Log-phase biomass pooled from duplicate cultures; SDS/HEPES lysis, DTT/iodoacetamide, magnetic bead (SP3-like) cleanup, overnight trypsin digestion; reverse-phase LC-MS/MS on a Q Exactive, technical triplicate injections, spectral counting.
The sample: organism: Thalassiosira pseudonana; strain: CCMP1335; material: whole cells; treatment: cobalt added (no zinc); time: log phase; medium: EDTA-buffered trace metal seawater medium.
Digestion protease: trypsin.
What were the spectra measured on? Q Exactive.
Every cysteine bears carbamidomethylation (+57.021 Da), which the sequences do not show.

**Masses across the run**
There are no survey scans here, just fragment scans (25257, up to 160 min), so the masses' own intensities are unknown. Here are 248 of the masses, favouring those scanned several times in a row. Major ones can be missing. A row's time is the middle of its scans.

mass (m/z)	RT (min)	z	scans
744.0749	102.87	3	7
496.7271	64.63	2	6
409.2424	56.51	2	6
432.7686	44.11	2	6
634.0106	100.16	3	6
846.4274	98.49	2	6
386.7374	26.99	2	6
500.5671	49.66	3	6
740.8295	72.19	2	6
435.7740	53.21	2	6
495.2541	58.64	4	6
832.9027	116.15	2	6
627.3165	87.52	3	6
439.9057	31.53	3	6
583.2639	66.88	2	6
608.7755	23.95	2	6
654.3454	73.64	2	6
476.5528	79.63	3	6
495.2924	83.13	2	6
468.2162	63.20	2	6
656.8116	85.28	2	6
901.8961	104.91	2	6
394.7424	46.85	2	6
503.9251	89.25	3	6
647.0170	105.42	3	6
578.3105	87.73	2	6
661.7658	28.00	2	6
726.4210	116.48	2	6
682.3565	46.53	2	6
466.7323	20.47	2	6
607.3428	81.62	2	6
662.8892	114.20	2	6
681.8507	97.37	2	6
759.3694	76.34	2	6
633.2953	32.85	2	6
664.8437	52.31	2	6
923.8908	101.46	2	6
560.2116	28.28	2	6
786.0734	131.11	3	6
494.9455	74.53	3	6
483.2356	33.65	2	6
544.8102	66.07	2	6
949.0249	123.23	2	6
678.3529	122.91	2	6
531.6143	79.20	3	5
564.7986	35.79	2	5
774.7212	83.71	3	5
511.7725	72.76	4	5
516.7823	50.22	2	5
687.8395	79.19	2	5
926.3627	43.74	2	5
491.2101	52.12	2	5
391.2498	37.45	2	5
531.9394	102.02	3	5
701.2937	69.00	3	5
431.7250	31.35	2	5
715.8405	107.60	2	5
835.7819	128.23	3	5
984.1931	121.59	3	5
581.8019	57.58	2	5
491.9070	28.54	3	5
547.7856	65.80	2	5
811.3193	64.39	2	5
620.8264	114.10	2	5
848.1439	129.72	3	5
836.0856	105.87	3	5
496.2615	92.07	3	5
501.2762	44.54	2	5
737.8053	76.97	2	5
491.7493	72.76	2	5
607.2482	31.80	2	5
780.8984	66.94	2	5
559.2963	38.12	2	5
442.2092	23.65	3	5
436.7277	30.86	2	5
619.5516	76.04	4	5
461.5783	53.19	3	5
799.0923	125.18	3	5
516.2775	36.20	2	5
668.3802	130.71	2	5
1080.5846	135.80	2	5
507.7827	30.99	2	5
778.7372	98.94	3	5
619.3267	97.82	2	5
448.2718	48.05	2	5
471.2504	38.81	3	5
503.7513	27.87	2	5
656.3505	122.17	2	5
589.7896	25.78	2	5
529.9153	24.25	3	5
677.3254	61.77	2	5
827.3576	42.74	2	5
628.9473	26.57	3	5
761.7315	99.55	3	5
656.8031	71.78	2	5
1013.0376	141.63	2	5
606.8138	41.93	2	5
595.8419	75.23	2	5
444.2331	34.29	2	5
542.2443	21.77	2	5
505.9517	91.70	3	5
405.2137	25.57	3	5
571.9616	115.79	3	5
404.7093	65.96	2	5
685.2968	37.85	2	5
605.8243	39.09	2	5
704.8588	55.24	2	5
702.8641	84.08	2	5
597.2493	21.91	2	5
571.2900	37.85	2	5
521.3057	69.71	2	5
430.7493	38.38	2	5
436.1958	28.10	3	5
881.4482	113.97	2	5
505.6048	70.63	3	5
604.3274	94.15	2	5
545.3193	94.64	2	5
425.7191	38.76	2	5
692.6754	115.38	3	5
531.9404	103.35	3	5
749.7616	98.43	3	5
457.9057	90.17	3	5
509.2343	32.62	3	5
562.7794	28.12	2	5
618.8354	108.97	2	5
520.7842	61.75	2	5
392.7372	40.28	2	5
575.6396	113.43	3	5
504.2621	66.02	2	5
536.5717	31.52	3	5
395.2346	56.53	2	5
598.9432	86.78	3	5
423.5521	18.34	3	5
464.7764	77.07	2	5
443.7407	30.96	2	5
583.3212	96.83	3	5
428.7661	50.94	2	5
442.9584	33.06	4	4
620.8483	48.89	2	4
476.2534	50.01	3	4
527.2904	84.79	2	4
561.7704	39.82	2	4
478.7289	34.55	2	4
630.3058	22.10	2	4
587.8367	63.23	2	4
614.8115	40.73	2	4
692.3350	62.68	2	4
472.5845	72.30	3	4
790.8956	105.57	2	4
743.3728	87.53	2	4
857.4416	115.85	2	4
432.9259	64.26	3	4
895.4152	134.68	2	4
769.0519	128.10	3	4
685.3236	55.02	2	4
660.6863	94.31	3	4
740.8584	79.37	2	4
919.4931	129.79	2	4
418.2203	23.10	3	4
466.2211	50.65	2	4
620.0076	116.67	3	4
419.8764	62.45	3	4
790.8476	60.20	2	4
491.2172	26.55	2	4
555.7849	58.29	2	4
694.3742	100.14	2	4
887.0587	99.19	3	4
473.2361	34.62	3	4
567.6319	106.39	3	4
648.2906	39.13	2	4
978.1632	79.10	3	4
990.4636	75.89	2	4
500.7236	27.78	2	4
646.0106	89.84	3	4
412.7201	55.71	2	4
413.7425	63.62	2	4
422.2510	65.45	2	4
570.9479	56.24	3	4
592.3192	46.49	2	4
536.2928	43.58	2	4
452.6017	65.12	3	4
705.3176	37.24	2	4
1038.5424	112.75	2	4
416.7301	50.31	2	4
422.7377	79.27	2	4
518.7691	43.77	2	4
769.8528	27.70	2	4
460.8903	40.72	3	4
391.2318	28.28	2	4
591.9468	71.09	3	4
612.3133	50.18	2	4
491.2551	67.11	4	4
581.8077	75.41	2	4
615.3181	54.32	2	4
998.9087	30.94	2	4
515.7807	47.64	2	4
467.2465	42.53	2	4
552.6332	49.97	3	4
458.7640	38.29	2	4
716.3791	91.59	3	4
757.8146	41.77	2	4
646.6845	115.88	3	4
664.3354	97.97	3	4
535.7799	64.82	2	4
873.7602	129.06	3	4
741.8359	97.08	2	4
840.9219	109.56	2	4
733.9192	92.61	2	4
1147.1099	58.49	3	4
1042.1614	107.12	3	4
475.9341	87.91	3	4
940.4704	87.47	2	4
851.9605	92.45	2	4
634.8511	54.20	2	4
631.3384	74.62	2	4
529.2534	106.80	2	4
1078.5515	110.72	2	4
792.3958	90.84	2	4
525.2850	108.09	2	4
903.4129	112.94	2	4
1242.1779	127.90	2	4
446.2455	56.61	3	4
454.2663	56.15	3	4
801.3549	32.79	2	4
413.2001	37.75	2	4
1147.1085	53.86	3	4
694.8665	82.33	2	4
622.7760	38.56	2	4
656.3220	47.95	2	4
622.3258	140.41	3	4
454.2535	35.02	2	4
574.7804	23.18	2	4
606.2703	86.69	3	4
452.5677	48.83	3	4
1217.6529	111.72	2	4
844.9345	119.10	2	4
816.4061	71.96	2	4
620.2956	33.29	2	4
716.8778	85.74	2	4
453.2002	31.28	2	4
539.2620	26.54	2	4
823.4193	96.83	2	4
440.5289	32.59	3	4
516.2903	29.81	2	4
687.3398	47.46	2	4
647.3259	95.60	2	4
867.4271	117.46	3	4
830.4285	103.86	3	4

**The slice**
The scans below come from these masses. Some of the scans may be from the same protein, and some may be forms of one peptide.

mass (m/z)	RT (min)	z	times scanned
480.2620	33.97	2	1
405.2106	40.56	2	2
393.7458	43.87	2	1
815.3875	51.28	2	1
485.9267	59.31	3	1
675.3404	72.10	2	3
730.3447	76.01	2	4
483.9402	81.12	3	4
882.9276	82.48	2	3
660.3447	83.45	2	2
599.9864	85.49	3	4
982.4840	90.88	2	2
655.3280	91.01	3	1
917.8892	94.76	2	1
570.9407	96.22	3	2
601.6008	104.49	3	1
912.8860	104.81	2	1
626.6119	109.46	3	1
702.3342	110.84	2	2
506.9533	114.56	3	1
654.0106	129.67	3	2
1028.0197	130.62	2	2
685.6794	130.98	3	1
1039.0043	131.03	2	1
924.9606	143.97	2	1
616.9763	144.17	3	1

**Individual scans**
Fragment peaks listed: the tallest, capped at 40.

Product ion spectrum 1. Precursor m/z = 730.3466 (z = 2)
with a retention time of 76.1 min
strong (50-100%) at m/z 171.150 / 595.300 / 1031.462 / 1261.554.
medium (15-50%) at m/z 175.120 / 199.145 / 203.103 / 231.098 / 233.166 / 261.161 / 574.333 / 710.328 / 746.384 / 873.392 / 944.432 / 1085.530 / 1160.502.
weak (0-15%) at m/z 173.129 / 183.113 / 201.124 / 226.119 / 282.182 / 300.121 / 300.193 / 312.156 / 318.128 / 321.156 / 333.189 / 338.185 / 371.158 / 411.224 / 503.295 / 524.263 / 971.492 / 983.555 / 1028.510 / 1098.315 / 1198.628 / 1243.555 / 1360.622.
Plausible peptides: {"VVTESAYDAWYR": "99%"}
Protein: Band 7 domain-containing protein (THAPSDRAFT_40630, B8C1Y2, Thalassiosira pseudonana)
Explained peaks:
m/z 171.150: a2
m/z 173.129: internal VT-CO
m/z 175.120: y1
m/z 183.113: internal VT-H2O
m/z 199.145: b2
m/z 201.124: internal VT
m/z 203.103: internal TE-CO
m/z 231.098: internal TE
m/z 282.182: b3-H2O
m/z 300.193: b3
m/z 321.156: y2-NH3
m/z 338.185: y2
m/z 411.224: b4-H2O
m/z 524.263: y3
m/z 595.300: y4
m/z 710.328: y5
m/z 873.392: y6
m/z 944.432: y7
m/z 1031.462: y8
m/z 1160.502: y9
m/z 1261.554: y10
m/z 1360.622: y11

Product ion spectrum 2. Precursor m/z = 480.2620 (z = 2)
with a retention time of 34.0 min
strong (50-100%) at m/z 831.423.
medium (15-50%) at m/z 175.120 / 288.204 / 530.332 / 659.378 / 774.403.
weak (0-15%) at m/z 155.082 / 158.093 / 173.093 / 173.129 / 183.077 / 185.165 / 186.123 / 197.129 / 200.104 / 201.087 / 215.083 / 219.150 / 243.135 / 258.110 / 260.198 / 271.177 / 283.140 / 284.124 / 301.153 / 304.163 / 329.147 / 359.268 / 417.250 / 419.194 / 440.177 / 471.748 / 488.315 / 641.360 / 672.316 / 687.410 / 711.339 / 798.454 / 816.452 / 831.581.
Plausible peptides: {"KGDPHHLR": "99%"}
Protein: Uncharacterized protein (PDEL0327_LOCUS927, A0A7S0TDX0, Pseudo-nitzschia delicatissima)
Explained peaks:
m/z 158.093: y1-NH3
m/z 175.120: y1
m/z 186.123: b2
m/z 271.177: y2-NH3
m/z 283.140: b3-H2O
m/z 284.124: b3-NH3
m/z 288.204: y2
m/z 301.153: b3
m/z 471.748: parent-NH3²⁺
m/z 659.378: y5
m/z 672.316: b6
m/z 774.403: y6
m/z 831.423: y7

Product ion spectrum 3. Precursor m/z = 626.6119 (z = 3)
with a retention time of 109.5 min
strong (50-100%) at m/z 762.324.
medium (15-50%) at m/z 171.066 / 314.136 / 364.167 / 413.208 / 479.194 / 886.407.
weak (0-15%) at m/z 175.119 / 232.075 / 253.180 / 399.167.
Plausible peptides: {"ACPTDVLEMVPWDGCK": "90%"}
Protein: Photosystem I iron-sulfur center (psaC, A0T0W4, Thalassiosira pseudonana)
Explained peaks:
m/z 232.075: b2
m/z 314.136: internal PTD
m/z 364.167: y3
m/z 399.167: internal PWD
m/z 413.208: internal PTDV
m/z 479.194: y4
m/z 762.324: y6
m/z 886.407: b8

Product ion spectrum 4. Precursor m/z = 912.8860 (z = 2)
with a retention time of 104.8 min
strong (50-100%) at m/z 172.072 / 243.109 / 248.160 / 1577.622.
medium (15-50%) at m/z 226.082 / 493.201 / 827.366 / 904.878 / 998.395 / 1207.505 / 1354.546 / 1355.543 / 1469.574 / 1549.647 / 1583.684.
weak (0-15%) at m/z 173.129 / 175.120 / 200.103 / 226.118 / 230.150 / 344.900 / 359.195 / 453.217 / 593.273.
Plausible peptides: {"NGALDFGWDSFSEETK with a sodium ion in place of a proton (+21.982 Da); the site is not settled": "90%"}
Protein: Fucoxanthin chlorophyll a/c protein 5 (Lhcf5, B8CEV5, Thalassiosira pseudonana)
Explained peaks:
m/z 172.072: b2
m/z 226.082: b3-NH3
m/z 230.150: y2-H2O
m/z 243.109: b3
m/z 248.160: y2
m/z 359.195: y3-H2O
m/z 453.217: b5-H2O
m/z 593.273: y5
m/z 827.366: y7
m/z 998.395: b9
m/z 1207.505: y10
m/z 1354.546: y11
m/z 1355.543: y11 13C
m/z 1469.574: y12
m/z 1577.622: b14

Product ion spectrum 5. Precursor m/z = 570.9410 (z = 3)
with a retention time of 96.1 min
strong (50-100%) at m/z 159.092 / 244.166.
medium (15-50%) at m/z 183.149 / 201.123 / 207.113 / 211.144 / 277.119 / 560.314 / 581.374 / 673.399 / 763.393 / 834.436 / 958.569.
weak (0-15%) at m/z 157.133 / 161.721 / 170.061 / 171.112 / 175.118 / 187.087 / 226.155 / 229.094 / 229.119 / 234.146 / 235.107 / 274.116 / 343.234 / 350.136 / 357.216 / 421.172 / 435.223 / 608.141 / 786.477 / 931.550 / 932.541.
Plausible peptides: {"FSDIGNGWAGSFEVPK": "90%"}
Protein: Fucoxanthin chlorophyll a/c protein 5 (Lhcf5, B8CEV5, Thalassiosira pseudonana)
Explained peaks:
m/z 159.092: imm W
m/z 171.112: internal IG
m/z 201.123: internal DI-CO
m/z 207.113: a2
m/z 226.155: y2-H2O
m/z 229.094: internal GNG
m/z 229.119: internal DI
m/z 235.107: b2
m/z 244.166: y2
m/z 277.119: internal FE
m/z 343.234: y3
m/z 350.136: b3
m/z 421.172: internal GSFE
m/z 763.393: y7
m/z 834.436: y8

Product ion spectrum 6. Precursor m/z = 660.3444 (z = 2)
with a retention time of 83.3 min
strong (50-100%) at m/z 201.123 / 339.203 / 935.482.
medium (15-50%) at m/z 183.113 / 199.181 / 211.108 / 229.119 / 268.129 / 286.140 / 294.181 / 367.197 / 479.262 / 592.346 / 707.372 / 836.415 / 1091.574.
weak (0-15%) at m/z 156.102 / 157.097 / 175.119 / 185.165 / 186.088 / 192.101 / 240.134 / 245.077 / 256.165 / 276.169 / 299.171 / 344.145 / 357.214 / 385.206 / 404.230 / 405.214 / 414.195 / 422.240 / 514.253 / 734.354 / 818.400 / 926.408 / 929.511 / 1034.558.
Plausible peptides: {"EVGVVEDLGQFK": "99%"}
Protein: Band 7 domain-containing protein (THAPSDRAFT_40630, B8C1Y2, Thalassiosira pseudonana)
Explained peaks:
m/z 157.097: internal VG
m/z 186.088: internal GQ
m/z 201.123: a2
m/z 211.108: b2-H2O
m/z 229.119: b2
m/z 245.077: internal ED
m/z 256.165: internal VGV
m/z 268.129: b3-H2O
m/z 276.169: y2-H2O
m/z 286.140: b3
m/z 294.181: y2
m/z 299.171: internal LGQ
m/z 344.145: internal VED
m/z 357.214: a4
m/z 367.197: b4-H2O
m/z 385.206: b4
m/z 404.230: y3-H2O
m/z 405.214: y3-NH3
m/z 414.195: internal DLGQ
m/z 422.240: y3
m/z 479.262: y4
m/z 592.346: y5
m/z 707.372: y6
m/z 818.400: y7-H2O
m/z 836.415: y7
m/z 935.482: y8
m/z 1034.558: y9
m/z 1091.574: y10

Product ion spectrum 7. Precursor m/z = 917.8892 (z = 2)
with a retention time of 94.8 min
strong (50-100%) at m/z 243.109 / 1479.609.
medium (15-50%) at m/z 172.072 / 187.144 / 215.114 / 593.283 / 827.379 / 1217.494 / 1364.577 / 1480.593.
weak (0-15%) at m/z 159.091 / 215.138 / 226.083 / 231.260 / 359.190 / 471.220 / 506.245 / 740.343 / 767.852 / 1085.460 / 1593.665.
Relative to scan 4, this peptide measures about 10.01 Da heavier. Recurring here: scan 4's b2, b3, y5 and y7. Moved by the same mass: that scan's y10 to 1217.494, y11 to 1364.577, y12 to 1479.609.
Plausible peptides: {"NGALDFGW(diox)DSFSEETK": "85%", "other": "15%"}
Protein: Fucoxanthin chlorophyll a/c protein 5 (Lhcf5, B8CEV5, Thalassiosira pseudonana)
Explained peaks:
m/z 159.091: imm W
m/z 172.072: b2
m/z 215.114: a3
m/z 226.083: b3-NH3
m/z 243.109: b3
m/z 359.190: y3-H2O
m/z 471.220: b5
m/z 506.245: y4
m/z 593.283: y5
m/z 740.343: y6
m/z 827.379: y7
m/z 1217.494: y10
m/z 1364.577: y11
m/z 1479.609: y12

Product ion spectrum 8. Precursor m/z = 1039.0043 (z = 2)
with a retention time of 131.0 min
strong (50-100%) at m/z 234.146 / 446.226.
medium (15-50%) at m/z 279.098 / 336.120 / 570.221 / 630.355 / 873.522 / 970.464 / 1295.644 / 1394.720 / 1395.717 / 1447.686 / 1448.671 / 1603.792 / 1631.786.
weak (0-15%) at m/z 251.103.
Plausible peptides: {"DYGYAIVNTLVTDLAPDSK with a sodium ion in place of a proton (+21.982 Da); the site is not settled": "40%", "other": "60%"}
Protein: Band 7 domain-containing protein (THAPSDRAFT_40630, B8C1Y2, Thalassiosira pseudonana), if the peptide is right
Explained peaks:
m/z 234.146: y2
m/z 251.103: a2
m/z 279.098: b2
m/z 336.120: b3
m/z 446.226: y4
m/z 570.221: b5
m/z 1295.644: y12
m/z 1394.720: y13
m/z 1447.686: b13
m/z 1631.786: b15

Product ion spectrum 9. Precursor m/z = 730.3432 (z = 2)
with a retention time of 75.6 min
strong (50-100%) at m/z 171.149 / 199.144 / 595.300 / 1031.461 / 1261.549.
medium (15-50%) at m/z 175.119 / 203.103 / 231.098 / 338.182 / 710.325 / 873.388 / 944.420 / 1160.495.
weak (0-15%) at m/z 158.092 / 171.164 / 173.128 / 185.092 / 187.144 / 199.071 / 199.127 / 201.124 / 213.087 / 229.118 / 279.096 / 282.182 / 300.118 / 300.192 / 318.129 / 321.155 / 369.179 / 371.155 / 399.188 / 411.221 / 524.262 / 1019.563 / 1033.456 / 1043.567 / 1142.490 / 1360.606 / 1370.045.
Same precursor as scan 1. Recurring here: that scan's y4, y5, y6, y7, y8, y9, y10 and y11.
Plausible peptides: {"VVTESAYDAWYR": "99%"}
Protein: Band 7 domain-containing protein (THAPSDRAFT_40630, B8C1Y2, Thalassiosira pseudonana)
Explained peaks:
m/z 158.092: y1-NH3
m/z 171.149: a2
m/z 173.128: internal VT-CO
m/z 175.119: y1
m/z 199.144: b2
m/z 201.124: internal VT
m/z 203.103: internal TE-CO
m/z 213.087: internal TE-H2O
m/z 231.098: internal TE
m/z 279.096: internal YD
m/z 282.182: b3-H2O
m/z 300.118: internal TES-H2O
m/z 300.192: b3
m/z 318.129: internal TES
m/z 321.155: y2-NH3
m/z 338.182: y2
m/z 411.221: b4-H2O
m/z 524.262: y3
m/z 595.300: y4
m/z 710.325: y5
m/z 873.388: y6
m/z 944.420: y7
m/z 1031.461: y8
m/z 1142.490: y9-H2O
m/z 1160.495: y9
m/z 1261.549: y10
m/z 1360.606: y11

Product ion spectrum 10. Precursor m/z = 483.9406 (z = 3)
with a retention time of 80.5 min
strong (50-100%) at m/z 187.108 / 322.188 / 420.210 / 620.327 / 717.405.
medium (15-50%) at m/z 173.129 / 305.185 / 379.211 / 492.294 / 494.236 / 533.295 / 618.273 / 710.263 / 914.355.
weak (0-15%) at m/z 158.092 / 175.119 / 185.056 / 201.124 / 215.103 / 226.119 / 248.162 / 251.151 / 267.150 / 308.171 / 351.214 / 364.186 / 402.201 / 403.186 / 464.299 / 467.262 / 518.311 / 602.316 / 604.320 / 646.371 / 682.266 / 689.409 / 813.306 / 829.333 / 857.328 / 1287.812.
Plausible peptides: {"AGIHLPGAISLDGTK": "99%"}
Protein: Fucoxanthin chlorophyll a/c protein 5 (Lhcf5, B8CEV5, Thalassiosira pseudonana)
Explained peaks:
m/z 173.129: internal IS-CO
m/z 201.124: internal IS
m/z 226.119: internal PGA
m/z 248.162: y2
m/z 251.151: internal IH
m/z 267.150: y5²⁺
m/z 305.185: y3
m/z 308.171: internal GIH
m/z 351.214: a4
m/z 379.211: b4
m/z 402.201: y4-H2O
m/z 403.186: y4-NH3
m/z 420.210: y4
m/z 464.299: a5
m/z 492.294: b5
m/z 533.295: y5
m/z 602.316: y6-H2O
m/z 620.327: y6
m/z 646.371: b7
m/z 689.409: a8
m/z 717.405: b8

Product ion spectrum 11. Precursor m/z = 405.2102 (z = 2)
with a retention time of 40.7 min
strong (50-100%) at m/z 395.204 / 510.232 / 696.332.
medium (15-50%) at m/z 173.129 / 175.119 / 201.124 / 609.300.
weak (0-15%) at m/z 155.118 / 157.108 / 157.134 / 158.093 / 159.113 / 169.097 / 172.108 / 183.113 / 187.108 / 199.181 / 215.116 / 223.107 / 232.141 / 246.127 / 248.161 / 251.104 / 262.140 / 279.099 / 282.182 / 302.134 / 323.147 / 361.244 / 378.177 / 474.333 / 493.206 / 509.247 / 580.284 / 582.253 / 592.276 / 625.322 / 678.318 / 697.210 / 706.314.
Plausible peptides: {"LSVDYGR": "99%"}
Protein: Tubulin alpha chain (TUB1, B8C832, Thalassiosira pseudonana)
Explained peaks:
m/z 157.108: y1-H2O
m/z 158.093: y1-NH3
m/z 159.113: internal SV-CO
m/z 169.097: internal SV-H2O
m/z 173.129: a2
m/z 175.119: y1
m/z 183.113: b2-H2O
m/z 187.108: internal SV
m/z 201.124: b2
m/z 215.116: y2-NH3
m/z 232.141: y2
m/z 251.104: internal DY-CO
m/z 279.099: internal DY
m/z 282.182: b3-H2O
m/z 302.134: internal SVD
m/z 378.177: y3-NH3
m/z 395.204: y3
m/z 493.206: y4-NH3
m/z 510.232: y4
m/z 592.276: y5-NH3
m/z 609.300: y5
m/z 678.318: y6-H2O
m/z 696.332: y6

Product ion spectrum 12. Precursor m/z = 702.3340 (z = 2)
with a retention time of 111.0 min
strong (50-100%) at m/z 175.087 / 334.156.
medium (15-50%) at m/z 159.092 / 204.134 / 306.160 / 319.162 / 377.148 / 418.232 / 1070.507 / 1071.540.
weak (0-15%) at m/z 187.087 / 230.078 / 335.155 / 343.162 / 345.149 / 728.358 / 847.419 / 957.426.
Plausible peptides: {"FWLNDFYVDGK": "99%"}
Protein: Complex I-75kD (nad11, Q3S282, Thalassiosira pseudonana)
Explained peaks:
m/z 159.092: imm W
m/z 204.134: y2
m/z 230.078: internal ND
m/z 306.160: a2
m/z 319.162: y3
m/z 334.156: b2
m/z 343.162: internal LND
m/z 377.148: internal NDF
m/z 418.232: y4
m/z 728.358: y6
m/z 957.426: y8
m/z 1070.507: y9

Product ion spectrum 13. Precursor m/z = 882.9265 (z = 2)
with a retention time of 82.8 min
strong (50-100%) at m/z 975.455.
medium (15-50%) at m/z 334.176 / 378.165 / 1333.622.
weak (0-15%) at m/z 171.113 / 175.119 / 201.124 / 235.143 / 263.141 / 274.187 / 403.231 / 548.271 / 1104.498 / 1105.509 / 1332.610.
Plausible peptides: {"AVYVDLEPTVCDEVR": "99%"}
Protein: Tubulin alpha chain (TUB1, B8C832, Thalassiosira pseudonana)
Explained peaks:
m/z 171.113: b2
m/z 175.119: y1
m/z 201.124: internal TV
m/z 235.143: internal VY-CO
m/z 263.141: internal VY
m/z 274.187: y2
m/z 334.176: b3
m/z 378.165: internal YVD
m/z 403.231: y3
m/z 548.271: b5
m/z 975.455: y8
m/z 1104.498: y9
m/z 1105.509: y9 13C
m/z 1332.610: y11

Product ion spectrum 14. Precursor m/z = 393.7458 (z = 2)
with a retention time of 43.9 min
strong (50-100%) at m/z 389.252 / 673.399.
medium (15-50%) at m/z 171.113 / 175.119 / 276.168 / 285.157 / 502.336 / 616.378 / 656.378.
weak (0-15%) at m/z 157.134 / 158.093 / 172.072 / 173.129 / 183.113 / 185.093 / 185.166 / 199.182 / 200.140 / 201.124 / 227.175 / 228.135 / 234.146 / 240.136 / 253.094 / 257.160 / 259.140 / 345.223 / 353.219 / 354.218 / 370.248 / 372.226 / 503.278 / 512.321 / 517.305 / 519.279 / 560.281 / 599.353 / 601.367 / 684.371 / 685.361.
Plausible peptides: {"LGNIITR": "99%"}
Protein: Fucoxanthin chlorophyll a/c protein 5 (Lhcf5, B8CEV5, Thalassiosira pseudonana)
Explained peaks:
m/z 158.093: y1-NH3
m/z 171.113: b2
m/z 172.072: internal GN
m/z 175.119: y1
m/z 199.182: internal II-CO
m/z 200.140: internal NI-CO
m/z 227.175: internal II
m/z 228.135: internal NI
m/z 257.160: a3
m/z 259.140: y2-NH3
m/z 276.168: y2
m/z 285.157: b3
m/z 372.226: y3-NH3
m/z 389.252: y3
m/z 502.336: y4
m/z 599.353: y5-NH3
m/z 616.378: y5
m/z 656.378: y6-NH3
m/z 673.399: y6

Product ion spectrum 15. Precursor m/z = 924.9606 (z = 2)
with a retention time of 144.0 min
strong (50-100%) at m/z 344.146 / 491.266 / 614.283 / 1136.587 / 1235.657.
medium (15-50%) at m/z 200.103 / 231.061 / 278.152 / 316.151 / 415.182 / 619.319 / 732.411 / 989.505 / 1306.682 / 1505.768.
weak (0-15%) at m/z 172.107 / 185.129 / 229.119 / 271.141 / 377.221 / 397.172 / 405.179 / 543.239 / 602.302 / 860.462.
Plausible peptides: {"DDIAQAVFEQLQNVMK": "99%"}
Protein: Band 7 domain-containing protein (THAPSDRAFT_40630, B8C1Y2, Thalassiosira pseudonana)
Explained peaks:
m/z 172.107: internal AQ-CO
m/z 185.129: internal IA
m/z 200.103: internal AQ
m/z 229.119: internal DI
m/z 231.061: b2
m/z 271.141: internal AQA
m/z 278.152: y2
m/z 316.151: a3
m/z 344.146: b3
m/z 377.221: y3
m/z 397.172: b4-H2O
m/z 405.179: internal FEQ
m/z 415.182: b4
m/z 491.266: y4
m/z 543.239: b5
m/z 602.302: y5-NH3
m/z 614.283: b6
m/z 619.319: y5
m/z 732.411: y6
m/z 860.462: y7
m/z 989.505: y8
m/z 1136.587: y9
m/z 1235.657: y10
m/z 1306.682: y11
m/z 1505.768: y13

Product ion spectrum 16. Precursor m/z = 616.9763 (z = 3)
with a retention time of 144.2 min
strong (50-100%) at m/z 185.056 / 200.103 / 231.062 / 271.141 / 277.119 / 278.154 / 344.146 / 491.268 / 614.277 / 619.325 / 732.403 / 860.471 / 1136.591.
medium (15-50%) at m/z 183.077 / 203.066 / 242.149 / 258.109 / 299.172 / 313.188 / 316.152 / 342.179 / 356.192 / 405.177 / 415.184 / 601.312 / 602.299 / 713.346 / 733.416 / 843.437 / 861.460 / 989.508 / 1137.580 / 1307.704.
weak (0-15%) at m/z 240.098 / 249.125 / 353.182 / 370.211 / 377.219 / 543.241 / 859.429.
Same neutral mass as scan 15, in a different charge state and at about the same time. The peaks in common include scan 15's y2, y3, y4, y5, y6, y7, y8 and y9.
Plausible peptides: {"DDIAQAVFEQLQNVMK": "99%"}
Protein: Band 7 domain-containing protein (THAPSDRAFT_40630, B8C1Y2, Thalassiosira pseudonana)
Explained peaks:
m/z 200.103: internal AQ
m/z 203.066: a2
m/z 231.062: b2
m/z 240.098: internal EQ-H2O
m/z 242.149: internal QL
m/z 249.125: internal FE-CO
m/z 258.109: internal EQ
m/z 271.141: internal AQA
m/z 277.119: internal FE
m/z 278.154: y2
m/z 299.172: internal QAV
m/z 313.188: internal IAQ
m/z 316.152: a3
m/z 342.179: internal QNV
m/z 344.146: b3
m/z 356.192: internal LQN
m/z 370.211: internal QLQ
m/z 377.219: y3
m/z 405.177: internal FEQ
m/z 415.184: b4
m/z 491.268: y4
m/z 543.241: b5
m/z 602.299: y5-NH3
m/z 614.277: b6
m/z 619.325: y5
m/z 713.346: b7
m/z 732.403: y6
m/z 843.437: y7-NH3
m/z 860.471: y7
m/z 989.508: y8
m/z 1136.591: y9

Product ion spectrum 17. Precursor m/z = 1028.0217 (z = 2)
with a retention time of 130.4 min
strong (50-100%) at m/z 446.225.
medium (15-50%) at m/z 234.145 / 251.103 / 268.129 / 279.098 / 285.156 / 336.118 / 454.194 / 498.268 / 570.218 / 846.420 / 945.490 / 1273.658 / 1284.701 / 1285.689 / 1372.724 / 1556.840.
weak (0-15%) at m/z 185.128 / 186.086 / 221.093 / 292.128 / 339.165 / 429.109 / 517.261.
Plausible peptides: {"DYGYAIVNTLVTDLAPDSK": "99%"}
Protein: Band 7 domain-containing protein (THAPSDRAFT_40630, B8C1Y2, Thalassiosira pseudonana)
Explained peaks:
m/z 185.128: internal AI
m/z 221.093: internal YG
m/z 234.145: y2
m/z 251.103: a2
m/z 279.098: b2
m/z 292.128: internal GYA
m/z 336.118: b3
m/z 446.225: y4
m/z 517.261: y5
m/z 570.218: b5
m/z 846.420: y8
m/z 945.490: y9
m/z 1273.658: y12
m/z 1372.724: y13
m/z 1556.840: y15

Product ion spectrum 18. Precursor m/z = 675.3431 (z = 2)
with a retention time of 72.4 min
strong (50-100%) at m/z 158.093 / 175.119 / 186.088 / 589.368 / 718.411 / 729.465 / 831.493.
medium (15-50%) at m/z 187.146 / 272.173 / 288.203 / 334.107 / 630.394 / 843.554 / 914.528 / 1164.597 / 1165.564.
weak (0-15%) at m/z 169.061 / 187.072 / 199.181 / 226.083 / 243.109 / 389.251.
Plausible peptides: {"NAGEM(ox)IESLTLR": "99%"}
Protein: ATP synthase subunit gamma, mitochondrial (THAPSDRAFT_5026, B8C1R6, Thalassiosira pseudonana)
Explained peaks:
m/z 158.093: a2
m/z 169.061: b2-NH3
m/z 175.119: y1
m/z 186.088: b2
m/z 187.072: internal GE
m/z 226.083: b3-NH3
m/z 243.109: b3
m/z 288.203: y2
m/z 334.107: internal GEM(ox)
m/z 389.251: y3
m/z 589.368: y5
m/z 718.411: y6
m/z 831.493: y7
m/z 914.528: y8-CH4SO
m/z 1164.597: y10

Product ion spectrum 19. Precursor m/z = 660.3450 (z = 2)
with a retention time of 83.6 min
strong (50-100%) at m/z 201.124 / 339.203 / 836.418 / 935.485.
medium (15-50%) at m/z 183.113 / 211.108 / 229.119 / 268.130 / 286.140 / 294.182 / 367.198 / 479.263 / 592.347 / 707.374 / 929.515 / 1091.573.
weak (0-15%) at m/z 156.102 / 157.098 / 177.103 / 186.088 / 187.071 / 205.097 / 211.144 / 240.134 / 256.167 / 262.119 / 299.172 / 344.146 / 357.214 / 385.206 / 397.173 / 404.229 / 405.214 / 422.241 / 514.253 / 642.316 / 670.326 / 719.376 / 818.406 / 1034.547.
Same precursor as scan 6 and at about the same time. Recurring here: scan 6's y3, y4, y5, y6, y7, y8, y9 and y10.
Plausible peptides: {"EVGVVEDLGQFK": "99%"}
Protein: Band 7 domain-containing protein (THAPSDRAFT_40630, B8C1Y2, Thalassiosira pseudonana)
Explained peaks:
m/z 157.098: internal VG
m/z 186.088: internal GQ
m/z 201.124: a2
m/z 211.108: b2-H2O
m/z 229.119: b2
m/z 256.167: internal VGV
m/z 268.130: b3-H2O
m/z 286.140: b3
m/z 294.182: y2
m/z 299.172: internal LGQ
m/z 344.146: internal VED
m/z 357.214: a4
m/z 367.198: b4-H2O
m/z 385.206: b4
m/z 404.229: y3-H2O
m/z 405.214: y3-NH3
m/z 422.241: y3
m/z 479.263: y4
m/z 592.347: y5
m/z 707.374: y6
m/z 818.406: y7-H2O
m/z 836.418: y7
m/z 935.485: y8
m/z 1034.547: y9
m/z 1091.573: y10

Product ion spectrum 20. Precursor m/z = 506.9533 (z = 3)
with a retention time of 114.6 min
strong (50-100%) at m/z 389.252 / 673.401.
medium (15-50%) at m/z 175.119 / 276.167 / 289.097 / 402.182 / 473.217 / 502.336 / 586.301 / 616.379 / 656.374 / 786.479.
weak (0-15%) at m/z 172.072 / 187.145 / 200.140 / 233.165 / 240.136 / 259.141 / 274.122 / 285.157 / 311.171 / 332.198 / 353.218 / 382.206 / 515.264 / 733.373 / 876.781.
Relative to scan 14, this peptide measures about 732.36 Da heavier. Shared peaks include scan 14's y1, y2, y3, y4, y5 and y6.
Plausible peptides: {"ICQLAFLGNIITR": "99%"}
Protein: Fucoxanthin chlorophyll a/c protein 5 (Lhcf5, B8CEV5, Thalassiosira pseudonana)
Explained peaks:
m/z 172.072: internal GN
m/z 175.119: y1
m/z 259.141: y2-NH3
m/z 274.122: b2
m/z 276.167: y2
m/z 285.157: internal LGN
m/z 289.097: internal CQ
m/z 332.198: internal LAF
m/z 389.252: y3
m/z 402.182: b3
m/z 473.217: internal CQLA
m/z 502.336: y4
m/z 515.264: b4
m/z 586.301: b5
m/z 616.379: y5
m/z 656.374: y6-NH3
m/z 673.401: y6
m/z 733.373: b6
m/z 786.479: y7

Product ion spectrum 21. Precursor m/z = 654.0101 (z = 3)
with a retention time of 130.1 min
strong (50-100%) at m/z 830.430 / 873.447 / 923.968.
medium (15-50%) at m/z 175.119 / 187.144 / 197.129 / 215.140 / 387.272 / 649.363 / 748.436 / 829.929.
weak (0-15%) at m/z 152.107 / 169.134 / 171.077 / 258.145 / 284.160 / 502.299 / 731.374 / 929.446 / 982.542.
Plausible peptides: not identified

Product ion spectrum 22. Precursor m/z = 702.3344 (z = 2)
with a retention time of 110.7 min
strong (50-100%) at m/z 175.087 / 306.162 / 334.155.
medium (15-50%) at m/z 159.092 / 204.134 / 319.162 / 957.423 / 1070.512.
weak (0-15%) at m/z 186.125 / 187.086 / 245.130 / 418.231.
The same precursor as scan 12 and at about the same time. Recurring here: that scan's b2, y2, y3, y4, y8 and y9.
Plausible peptides: {"FWLNDFYVDGK": "99%"}
Protein: Complex I-75kD (nad11, Q3S282, Thalassiosira pseudonana)
Explained peaks:
m/z 159.092: imm W
m/z 186.125: y2-H2O
m/z 204.134: y2
m/z 306.162: a2
m/z 319.162: y3
m/z 334.155: b2
m/z 418.231: y4
m/z 957.423: y8
m/z 1070.512: y9

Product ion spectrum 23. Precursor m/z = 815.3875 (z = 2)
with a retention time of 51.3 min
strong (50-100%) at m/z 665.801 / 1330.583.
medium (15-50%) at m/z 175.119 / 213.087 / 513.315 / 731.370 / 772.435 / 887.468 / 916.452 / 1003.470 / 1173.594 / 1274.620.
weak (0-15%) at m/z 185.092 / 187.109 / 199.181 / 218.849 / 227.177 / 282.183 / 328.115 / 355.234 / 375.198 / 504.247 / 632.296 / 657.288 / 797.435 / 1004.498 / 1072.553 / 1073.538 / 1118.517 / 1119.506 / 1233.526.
Plausible peptides: {"VSIPDDSGQVQEAER": "99%"}
Protein: Ion transport domain-containing protein (THAPSDRAFT_25276, B8CE78, Thalassiosira pseudonana)
Explained peaks:
m/z 175.119: y1
m/z 185.092: internal PD-CO
m/z 187.109: b2
m/z 213.087: internal PD
m/z 282.183: b3-H2O
m/z 328.115: internal PDD
m/z 375.198: y3
m/z 504.247: y4
m/z 632.296: y5
m/z 657.288: y12-NH3²⁺
m/z 665.801: y12²⁺
m/z 731.370: y6
m/z 916.452: y8
m/z 1003.470: y9
m/z 1118.517: y10
m/z 1233.526: y11
m/z 1330.583: y12
Apparently also in the isolation window: LLQTTNADTASPIQR, 2+, precursor 814.93. Ions: b2 227.177, b3 355.234, y4 513.315, y7 772.435, y11 1173.594

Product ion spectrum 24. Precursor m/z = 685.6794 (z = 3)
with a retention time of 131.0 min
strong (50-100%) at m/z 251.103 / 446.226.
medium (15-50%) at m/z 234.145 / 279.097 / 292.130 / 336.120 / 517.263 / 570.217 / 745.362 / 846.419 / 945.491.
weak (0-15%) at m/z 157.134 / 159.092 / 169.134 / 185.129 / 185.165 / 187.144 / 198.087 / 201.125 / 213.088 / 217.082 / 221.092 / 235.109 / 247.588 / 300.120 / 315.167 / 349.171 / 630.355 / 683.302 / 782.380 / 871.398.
Same neutral mass as scan 17, at another charge. Recurring here: scan 17's b2, b3, b5, y2, y4, y5, y8 and y9.
Plausible peptides: {"DYGYAIVNTLVTDLAPDSK": "99%"}
Protein: Band 7 domain-containing protein (THAPSDRAFT_40630, B8C1Y2, Thalassiosira pseudonana)
Explained peaks:
m/z 157.134: internal AI-CO
m/z 185.129: internal AI
m/z 201.125: internal VT
m/z 213.088: internal PD
m/z 217.082: internal TD
m/z 221.092: internal YG
m/z 234.145: y2
m/z 235.109: internal YA
m/z 251.103: a2
m/z 279.097: b2
m/z 292.130: internal GYA
m/z 300.120: internal PDS
m/z 315.167: internal VNT
m/z 336.120: b3
m/z 349.171: y3
m/z 446.226: y4
m/z 517.263: y5
m/z 570.217: b5
m/z 630.355: y6
m/z 683.302: b6
m/z 745.362: y7
m/z 782.380: b7
m/z 846.419: y8
m/z 945.491: y9

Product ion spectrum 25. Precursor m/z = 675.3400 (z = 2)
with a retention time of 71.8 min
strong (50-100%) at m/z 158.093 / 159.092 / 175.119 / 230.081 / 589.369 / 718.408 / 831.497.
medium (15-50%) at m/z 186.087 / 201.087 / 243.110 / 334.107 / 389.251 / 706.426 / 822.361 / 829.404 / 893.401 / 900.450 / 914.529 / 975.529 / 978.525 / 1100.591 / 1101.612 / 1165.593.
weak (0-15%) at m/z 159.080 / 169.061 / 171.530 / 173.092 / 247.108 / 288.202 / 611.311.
Same precursor as scan 18. Shared peaks include scan 18's b2, b3, y1, y2, y3, y5, y6 and y7.
Plausible peptides: {"NAGEM(ox)IESLTLR": "99%"}
Protein: ATP synthase subunit gamma, mitochondrial (THAPSDRAFT_5026, B8C1R6, Thalassiosira pseudonana)
Explained peaks:
m/z 158.093: a2
m/z 169.061: b2-NH3
m/z 175.119: y1
m/z 186.087: b2
m/z 243.110: b3
m/z 288.202: y2
m/z 334.107: internal GEM(ox)
m/z 389.251: y3
m/z 589.369: y5
m/z 718.408: y6
m/z 831.497: y7
m/z 914.529: y8-CH4SO
m/z 978.525: y8
m/z 1100.591: y10-CH4SO

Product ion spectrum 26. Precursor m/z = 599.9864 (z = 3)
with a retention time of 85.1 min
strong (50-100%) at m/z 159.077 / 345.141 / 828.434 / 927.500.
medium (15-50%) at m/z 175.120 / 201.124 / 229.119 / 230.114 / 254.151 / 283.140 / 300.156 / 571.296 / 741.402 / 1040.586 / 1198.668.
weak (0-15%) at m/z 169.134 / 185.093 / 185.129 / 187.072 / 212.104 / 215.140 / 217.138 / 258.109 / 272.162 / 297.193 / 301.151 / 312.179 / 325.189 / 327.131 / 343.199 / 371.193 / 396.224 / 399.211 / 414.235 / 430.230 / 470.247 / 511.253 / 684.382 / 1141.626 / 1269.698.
Plausible peptides: no confident match

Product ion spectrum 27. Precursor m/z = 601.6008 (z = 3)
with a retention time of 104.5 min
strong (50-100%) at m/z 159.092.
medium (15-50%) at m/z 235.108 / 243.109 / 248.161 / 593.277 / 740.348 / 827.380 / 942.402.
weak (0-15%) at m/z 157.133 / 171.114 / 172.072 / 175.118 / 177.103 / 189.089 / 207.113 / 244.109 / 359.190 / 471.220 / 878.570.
Compared with scan 4, this peptide measures about 21.98 Da lighter. Shared peaks include that scan's b2, b3, y2, y5 and y7.
Plausible peptides: {"NGALDFGWDSFSEETK": "99%"}
Protein: Fucoxanthin chlorophyll a/c protein 5 (Lhcf5, B8CEV5, Thalassiosira pseudonana)
Explained peaks:
m/z 159.092: imm W
m/z 172.072: b2
m/z 207.113: internal SF-CO
m/z 235.108: internal SF
m/z 243.109: b3
m/z 244.109: internal GW
m/z 248.161: y2
m/z 359.190: y3-H2O
m/z 471.220: b5
m/z 593.277: y5
m/z 740.348: y6
m/z 827.380: y7
m/z 942.402: y8

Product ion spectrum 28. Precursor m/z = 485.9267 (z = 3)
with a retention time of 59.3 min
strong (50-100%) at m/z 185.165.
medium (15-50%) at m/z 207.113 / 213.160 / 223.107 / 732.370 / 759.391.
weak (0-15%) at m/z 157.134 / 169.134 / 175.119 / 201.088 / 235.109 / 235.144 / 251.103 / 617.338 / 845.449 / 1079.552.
Plausible peptides: {"IVYSFIDNNNKK isolated at M+1": "90%"}
Protein: Complex I-75kD (nad11, Q3S282, Thalassiosira pseudonana)
Explained peaks:
m/z 185.165: a2
m/z 207.113: internal SF-CO
m/z 213.160: b2
m/z 223.107: internal YS-CO
m/z 235.109: internal SF
m/z 251.103: internal YS
m/z 617.338: y5
m/z 732.370: y6
m/z 845.449: y7
m/z 1079.552: y9

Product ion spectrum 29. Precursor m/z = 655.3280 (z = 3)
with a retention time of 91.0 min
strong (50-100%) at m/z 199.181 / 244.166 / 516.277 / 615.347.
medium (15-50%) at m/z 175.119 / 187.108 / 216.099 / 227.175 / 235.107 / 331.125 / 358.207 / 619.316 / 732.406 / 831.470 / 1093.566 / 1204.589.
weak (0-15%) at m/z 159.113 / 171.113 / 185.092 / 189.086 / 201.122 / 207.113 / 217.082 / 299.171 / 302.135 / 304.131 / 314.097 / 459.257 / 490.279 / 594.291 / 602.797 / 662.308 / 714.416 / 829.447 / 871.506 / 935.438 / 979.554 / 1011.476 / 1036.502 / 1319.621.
Plausible peptides: {"GLQASVSEFSEDVVGTNPK": "99%"}
Protein: Band 7 domain-containing protein (THAPSDRAFT_40630, B8C1Y2, Thalassiosira pseudonana)
Explained peaks:
m/z 171.113: b2
m/z 244.166: y2
m/z 299.171: b3
m/z 358.207: y3
m/z 459.257: y4
m/z 516.277: y5
m/z 615.347: y6
m/z 714.416: y7
m/z 829.447: y8
Apparently also in the isolation window: SQDFVIEAFPR, 2+, precursor 654.83. Ions: y1 175.119, b2 216.099, b3 331.125, y4 490.279, y5 619.316, y6 732.406, y7 831.470, y9 1093.566

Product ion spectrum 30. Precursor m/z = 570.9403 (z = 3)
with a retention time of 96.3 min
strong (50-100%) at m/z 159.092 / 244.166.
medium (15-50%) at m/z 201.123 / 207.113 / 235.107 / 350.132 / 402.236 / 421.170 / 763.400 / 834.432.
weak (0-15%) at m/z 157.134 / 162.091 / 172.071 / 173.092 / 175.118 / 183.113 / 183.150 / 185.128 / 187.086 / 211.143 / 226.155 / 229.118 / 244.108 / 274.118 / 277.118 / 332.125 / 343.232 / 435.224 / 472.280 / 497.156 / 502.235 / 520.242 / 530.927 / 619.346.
The same precursor as scan 5 and at about the same time. The peaks in common include scan 5's b2, b3, y2, y3, y7 and y8.
Plausible peptides: {"FSDIGNGWAGSFEVPK": "99%"}
Protein: Fucoxanthin chlorophyll a/c protein 5 (Lhcf5, B8CEV5, Thalassiosira pseudonana)
Explained peaks:
m/z 159.092: imm W
m/z 172.071: internal GN
m/z 201.123: internal DI-CO
m/z 207.113: a2
m/z 226.155: y2-H2O
m/z 229.118: internal DI
m/z 235.107: b2
m/z 244.108: internal GW
m/z 244.166: y2
m/z 277.118: internal FE
m/z 332.125: b3-H2O
m/z 343.232: y3
m/z 350.132: b3
m/z 421.170: internal GSFE
m/z 472.280: y4
m/z 502.235: b5-H2O
m/z 520.242: b5
m/z 619.346: y5
m/z 763.400: y7
m/z 834.432: y8

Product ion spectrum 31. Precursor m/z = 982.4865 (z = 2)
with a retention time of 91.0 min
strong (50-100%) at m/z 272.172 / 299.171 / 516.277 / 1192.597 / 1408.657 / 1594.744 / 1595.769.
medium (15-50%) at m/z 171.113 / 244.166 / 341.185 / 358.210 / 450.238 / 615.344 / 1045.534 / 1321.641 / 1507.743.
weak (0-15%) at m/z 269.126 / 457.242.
The same neutral mass as scan 29, in a different charge state and at about the same time. Recurring here: scan 29's b2, b3, y2, y3, y5 and y6.
Plausible peptides: {"GLQASVSEFSEDVVGTNPK": "99%"}
Protein: Band 7 domain-containing protein (THAPSDRAFT_40630, B8C1Y2, Thalassiosira pseudonana)
Explained peaks:
m/z 171.113: b2
m/z 244.166: y2
m/z 299.171: b3
m/z 341.185: y3-NH3
m/z 358.210: y3
m/z 457.242: b5
m/z 516.277: y5
m/z 615.344: y6
m/z 1045.534: y10
m/z 1192.597: y11
m/z 1321.641: y12
m/z 1408.657: y13
m/z 1507.743: y14
m/z 1594.744: y15

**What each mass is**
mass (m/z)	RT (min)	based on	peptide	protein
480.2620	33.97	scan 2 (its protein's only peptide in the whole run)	KGDPHHLR	Uncharacterized protein (A0A7S0TDX0) (rests on one peptide)
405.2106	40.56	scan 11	LSVDYGR	TUB1
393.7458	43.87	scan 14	LGNIITR	Lhcf5
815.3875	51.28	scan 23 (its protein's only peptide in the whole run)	VSIPDDSGQVQEAER	Ion transport domain-containing protein (B8CE78) (rests on one peptide)
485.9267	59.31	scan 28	IVYSFIDNNNKK isolated at M+1	nad11
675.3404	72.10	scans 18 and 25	NAGEM(ox)IESLTLR	ATP synthase subunit gamma, mitochondrial (B8C1R6)
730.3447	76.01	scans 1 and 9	VVTESAYDAWYR	Band 7 domain-containing protein (B8C1Y2)
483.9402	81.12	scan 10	AGIHLPGAISLDGTK	Lhcf5
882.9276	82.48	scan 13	AVYVDLEPTVCDEVR	TUB1
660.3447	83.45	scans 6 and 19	EVGVVEDLGQFK	Band 7 domain-containing protein (B8C1Y2)
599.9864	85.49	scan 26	not assigned	-
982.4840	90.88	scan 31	GLQASVSEFSEDVVGTNPK	Band 7 domain-containing protein (B8C1Y2)
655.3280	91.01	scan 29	GLQASVSEFSEDVVGTNPK	Band 7 domain-containing protein (B8C1Y2)
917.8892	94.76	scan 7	NGALDFGW(diox)DSFSEETK	Lhcf5
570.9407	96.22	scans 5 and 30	FSDIGNGWAGSFEVPK	Lhcf5
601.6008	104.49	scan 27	NGALDFGWDSFSEETK	Lhcf5
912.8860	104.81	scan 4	NGALDFGWDSFSEETK, carrying a sodium ion in place of a proton (+21.982 Da) at an undetermined site	Lhcf5
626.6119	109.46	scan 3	ACPTDVLEMVPWDGCK	psaC
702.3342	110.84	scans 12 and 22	FWLNDFYVDGK	nad11
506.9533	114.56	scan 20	ICQLAFLGNIITR	Lhcf5
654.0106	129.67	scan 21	not assigned	-
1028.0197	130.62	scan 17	DYGYAIVNTLVTDLAPDSK	Band 7 domain-containing protein (B8C1Y2)
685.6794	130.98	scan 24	DYGYAIVNTLVTDLAPDSK	Band 7 domain-containing protein (B8C1Y2)
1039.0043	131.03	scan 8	DYGYAIVNTLVTDLAPDSK plus a sodium ion in place of a proton (+21.982 Da), site not determined (only a guess)	Band 7 domain-containing protein (B8C1Y2), if the peptide is right
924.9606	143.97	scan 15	DDIAQAVFEQLQNVMK	Band 7 domain-containing protein (B8C1Y2)
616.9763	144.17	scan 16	DDIAQAVFEQLQNVMK	Band 7 domain-containing protein (B8C1Y2)

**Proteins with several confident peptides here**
- Scans 1, 6, 9, 15, 16, 17, 19, 24, 29 and 31: 5 peptides of Band 7 domain-containing protein (THAPSDRAFT_40630, B8C1Y2, Thalassiosira pseudonana). These scans cover residues 23-34, 86-97, 130-164 and 221-239 of its 293 residues. Scan 8 may belong here too.
- Scans 4, 5, 7, 10, 14, 20, 27 and 30: 5 peptides of Fucoxanthin chlorophyll a/c protein 5 (Lhcf5, B8CEV5, Thalassiosira pseudonana). These scans cover residues 72-115 and 148-163 of its 200 residues.
- Scans 11 and 13: 2 peptides of Tubulin alpha chain (TUB1, B8C832, Thalassiosira pseudonana). These scans cover residues 65-79 and 157-163 of its 452 residues.
- Scans 12, 22 and 28: 2 peptides of Complex I-75kD (nad11, Q3S282, Thalassiosira pseudonana). These scans cover residues 282-293 and 713-723 of its 749 residues.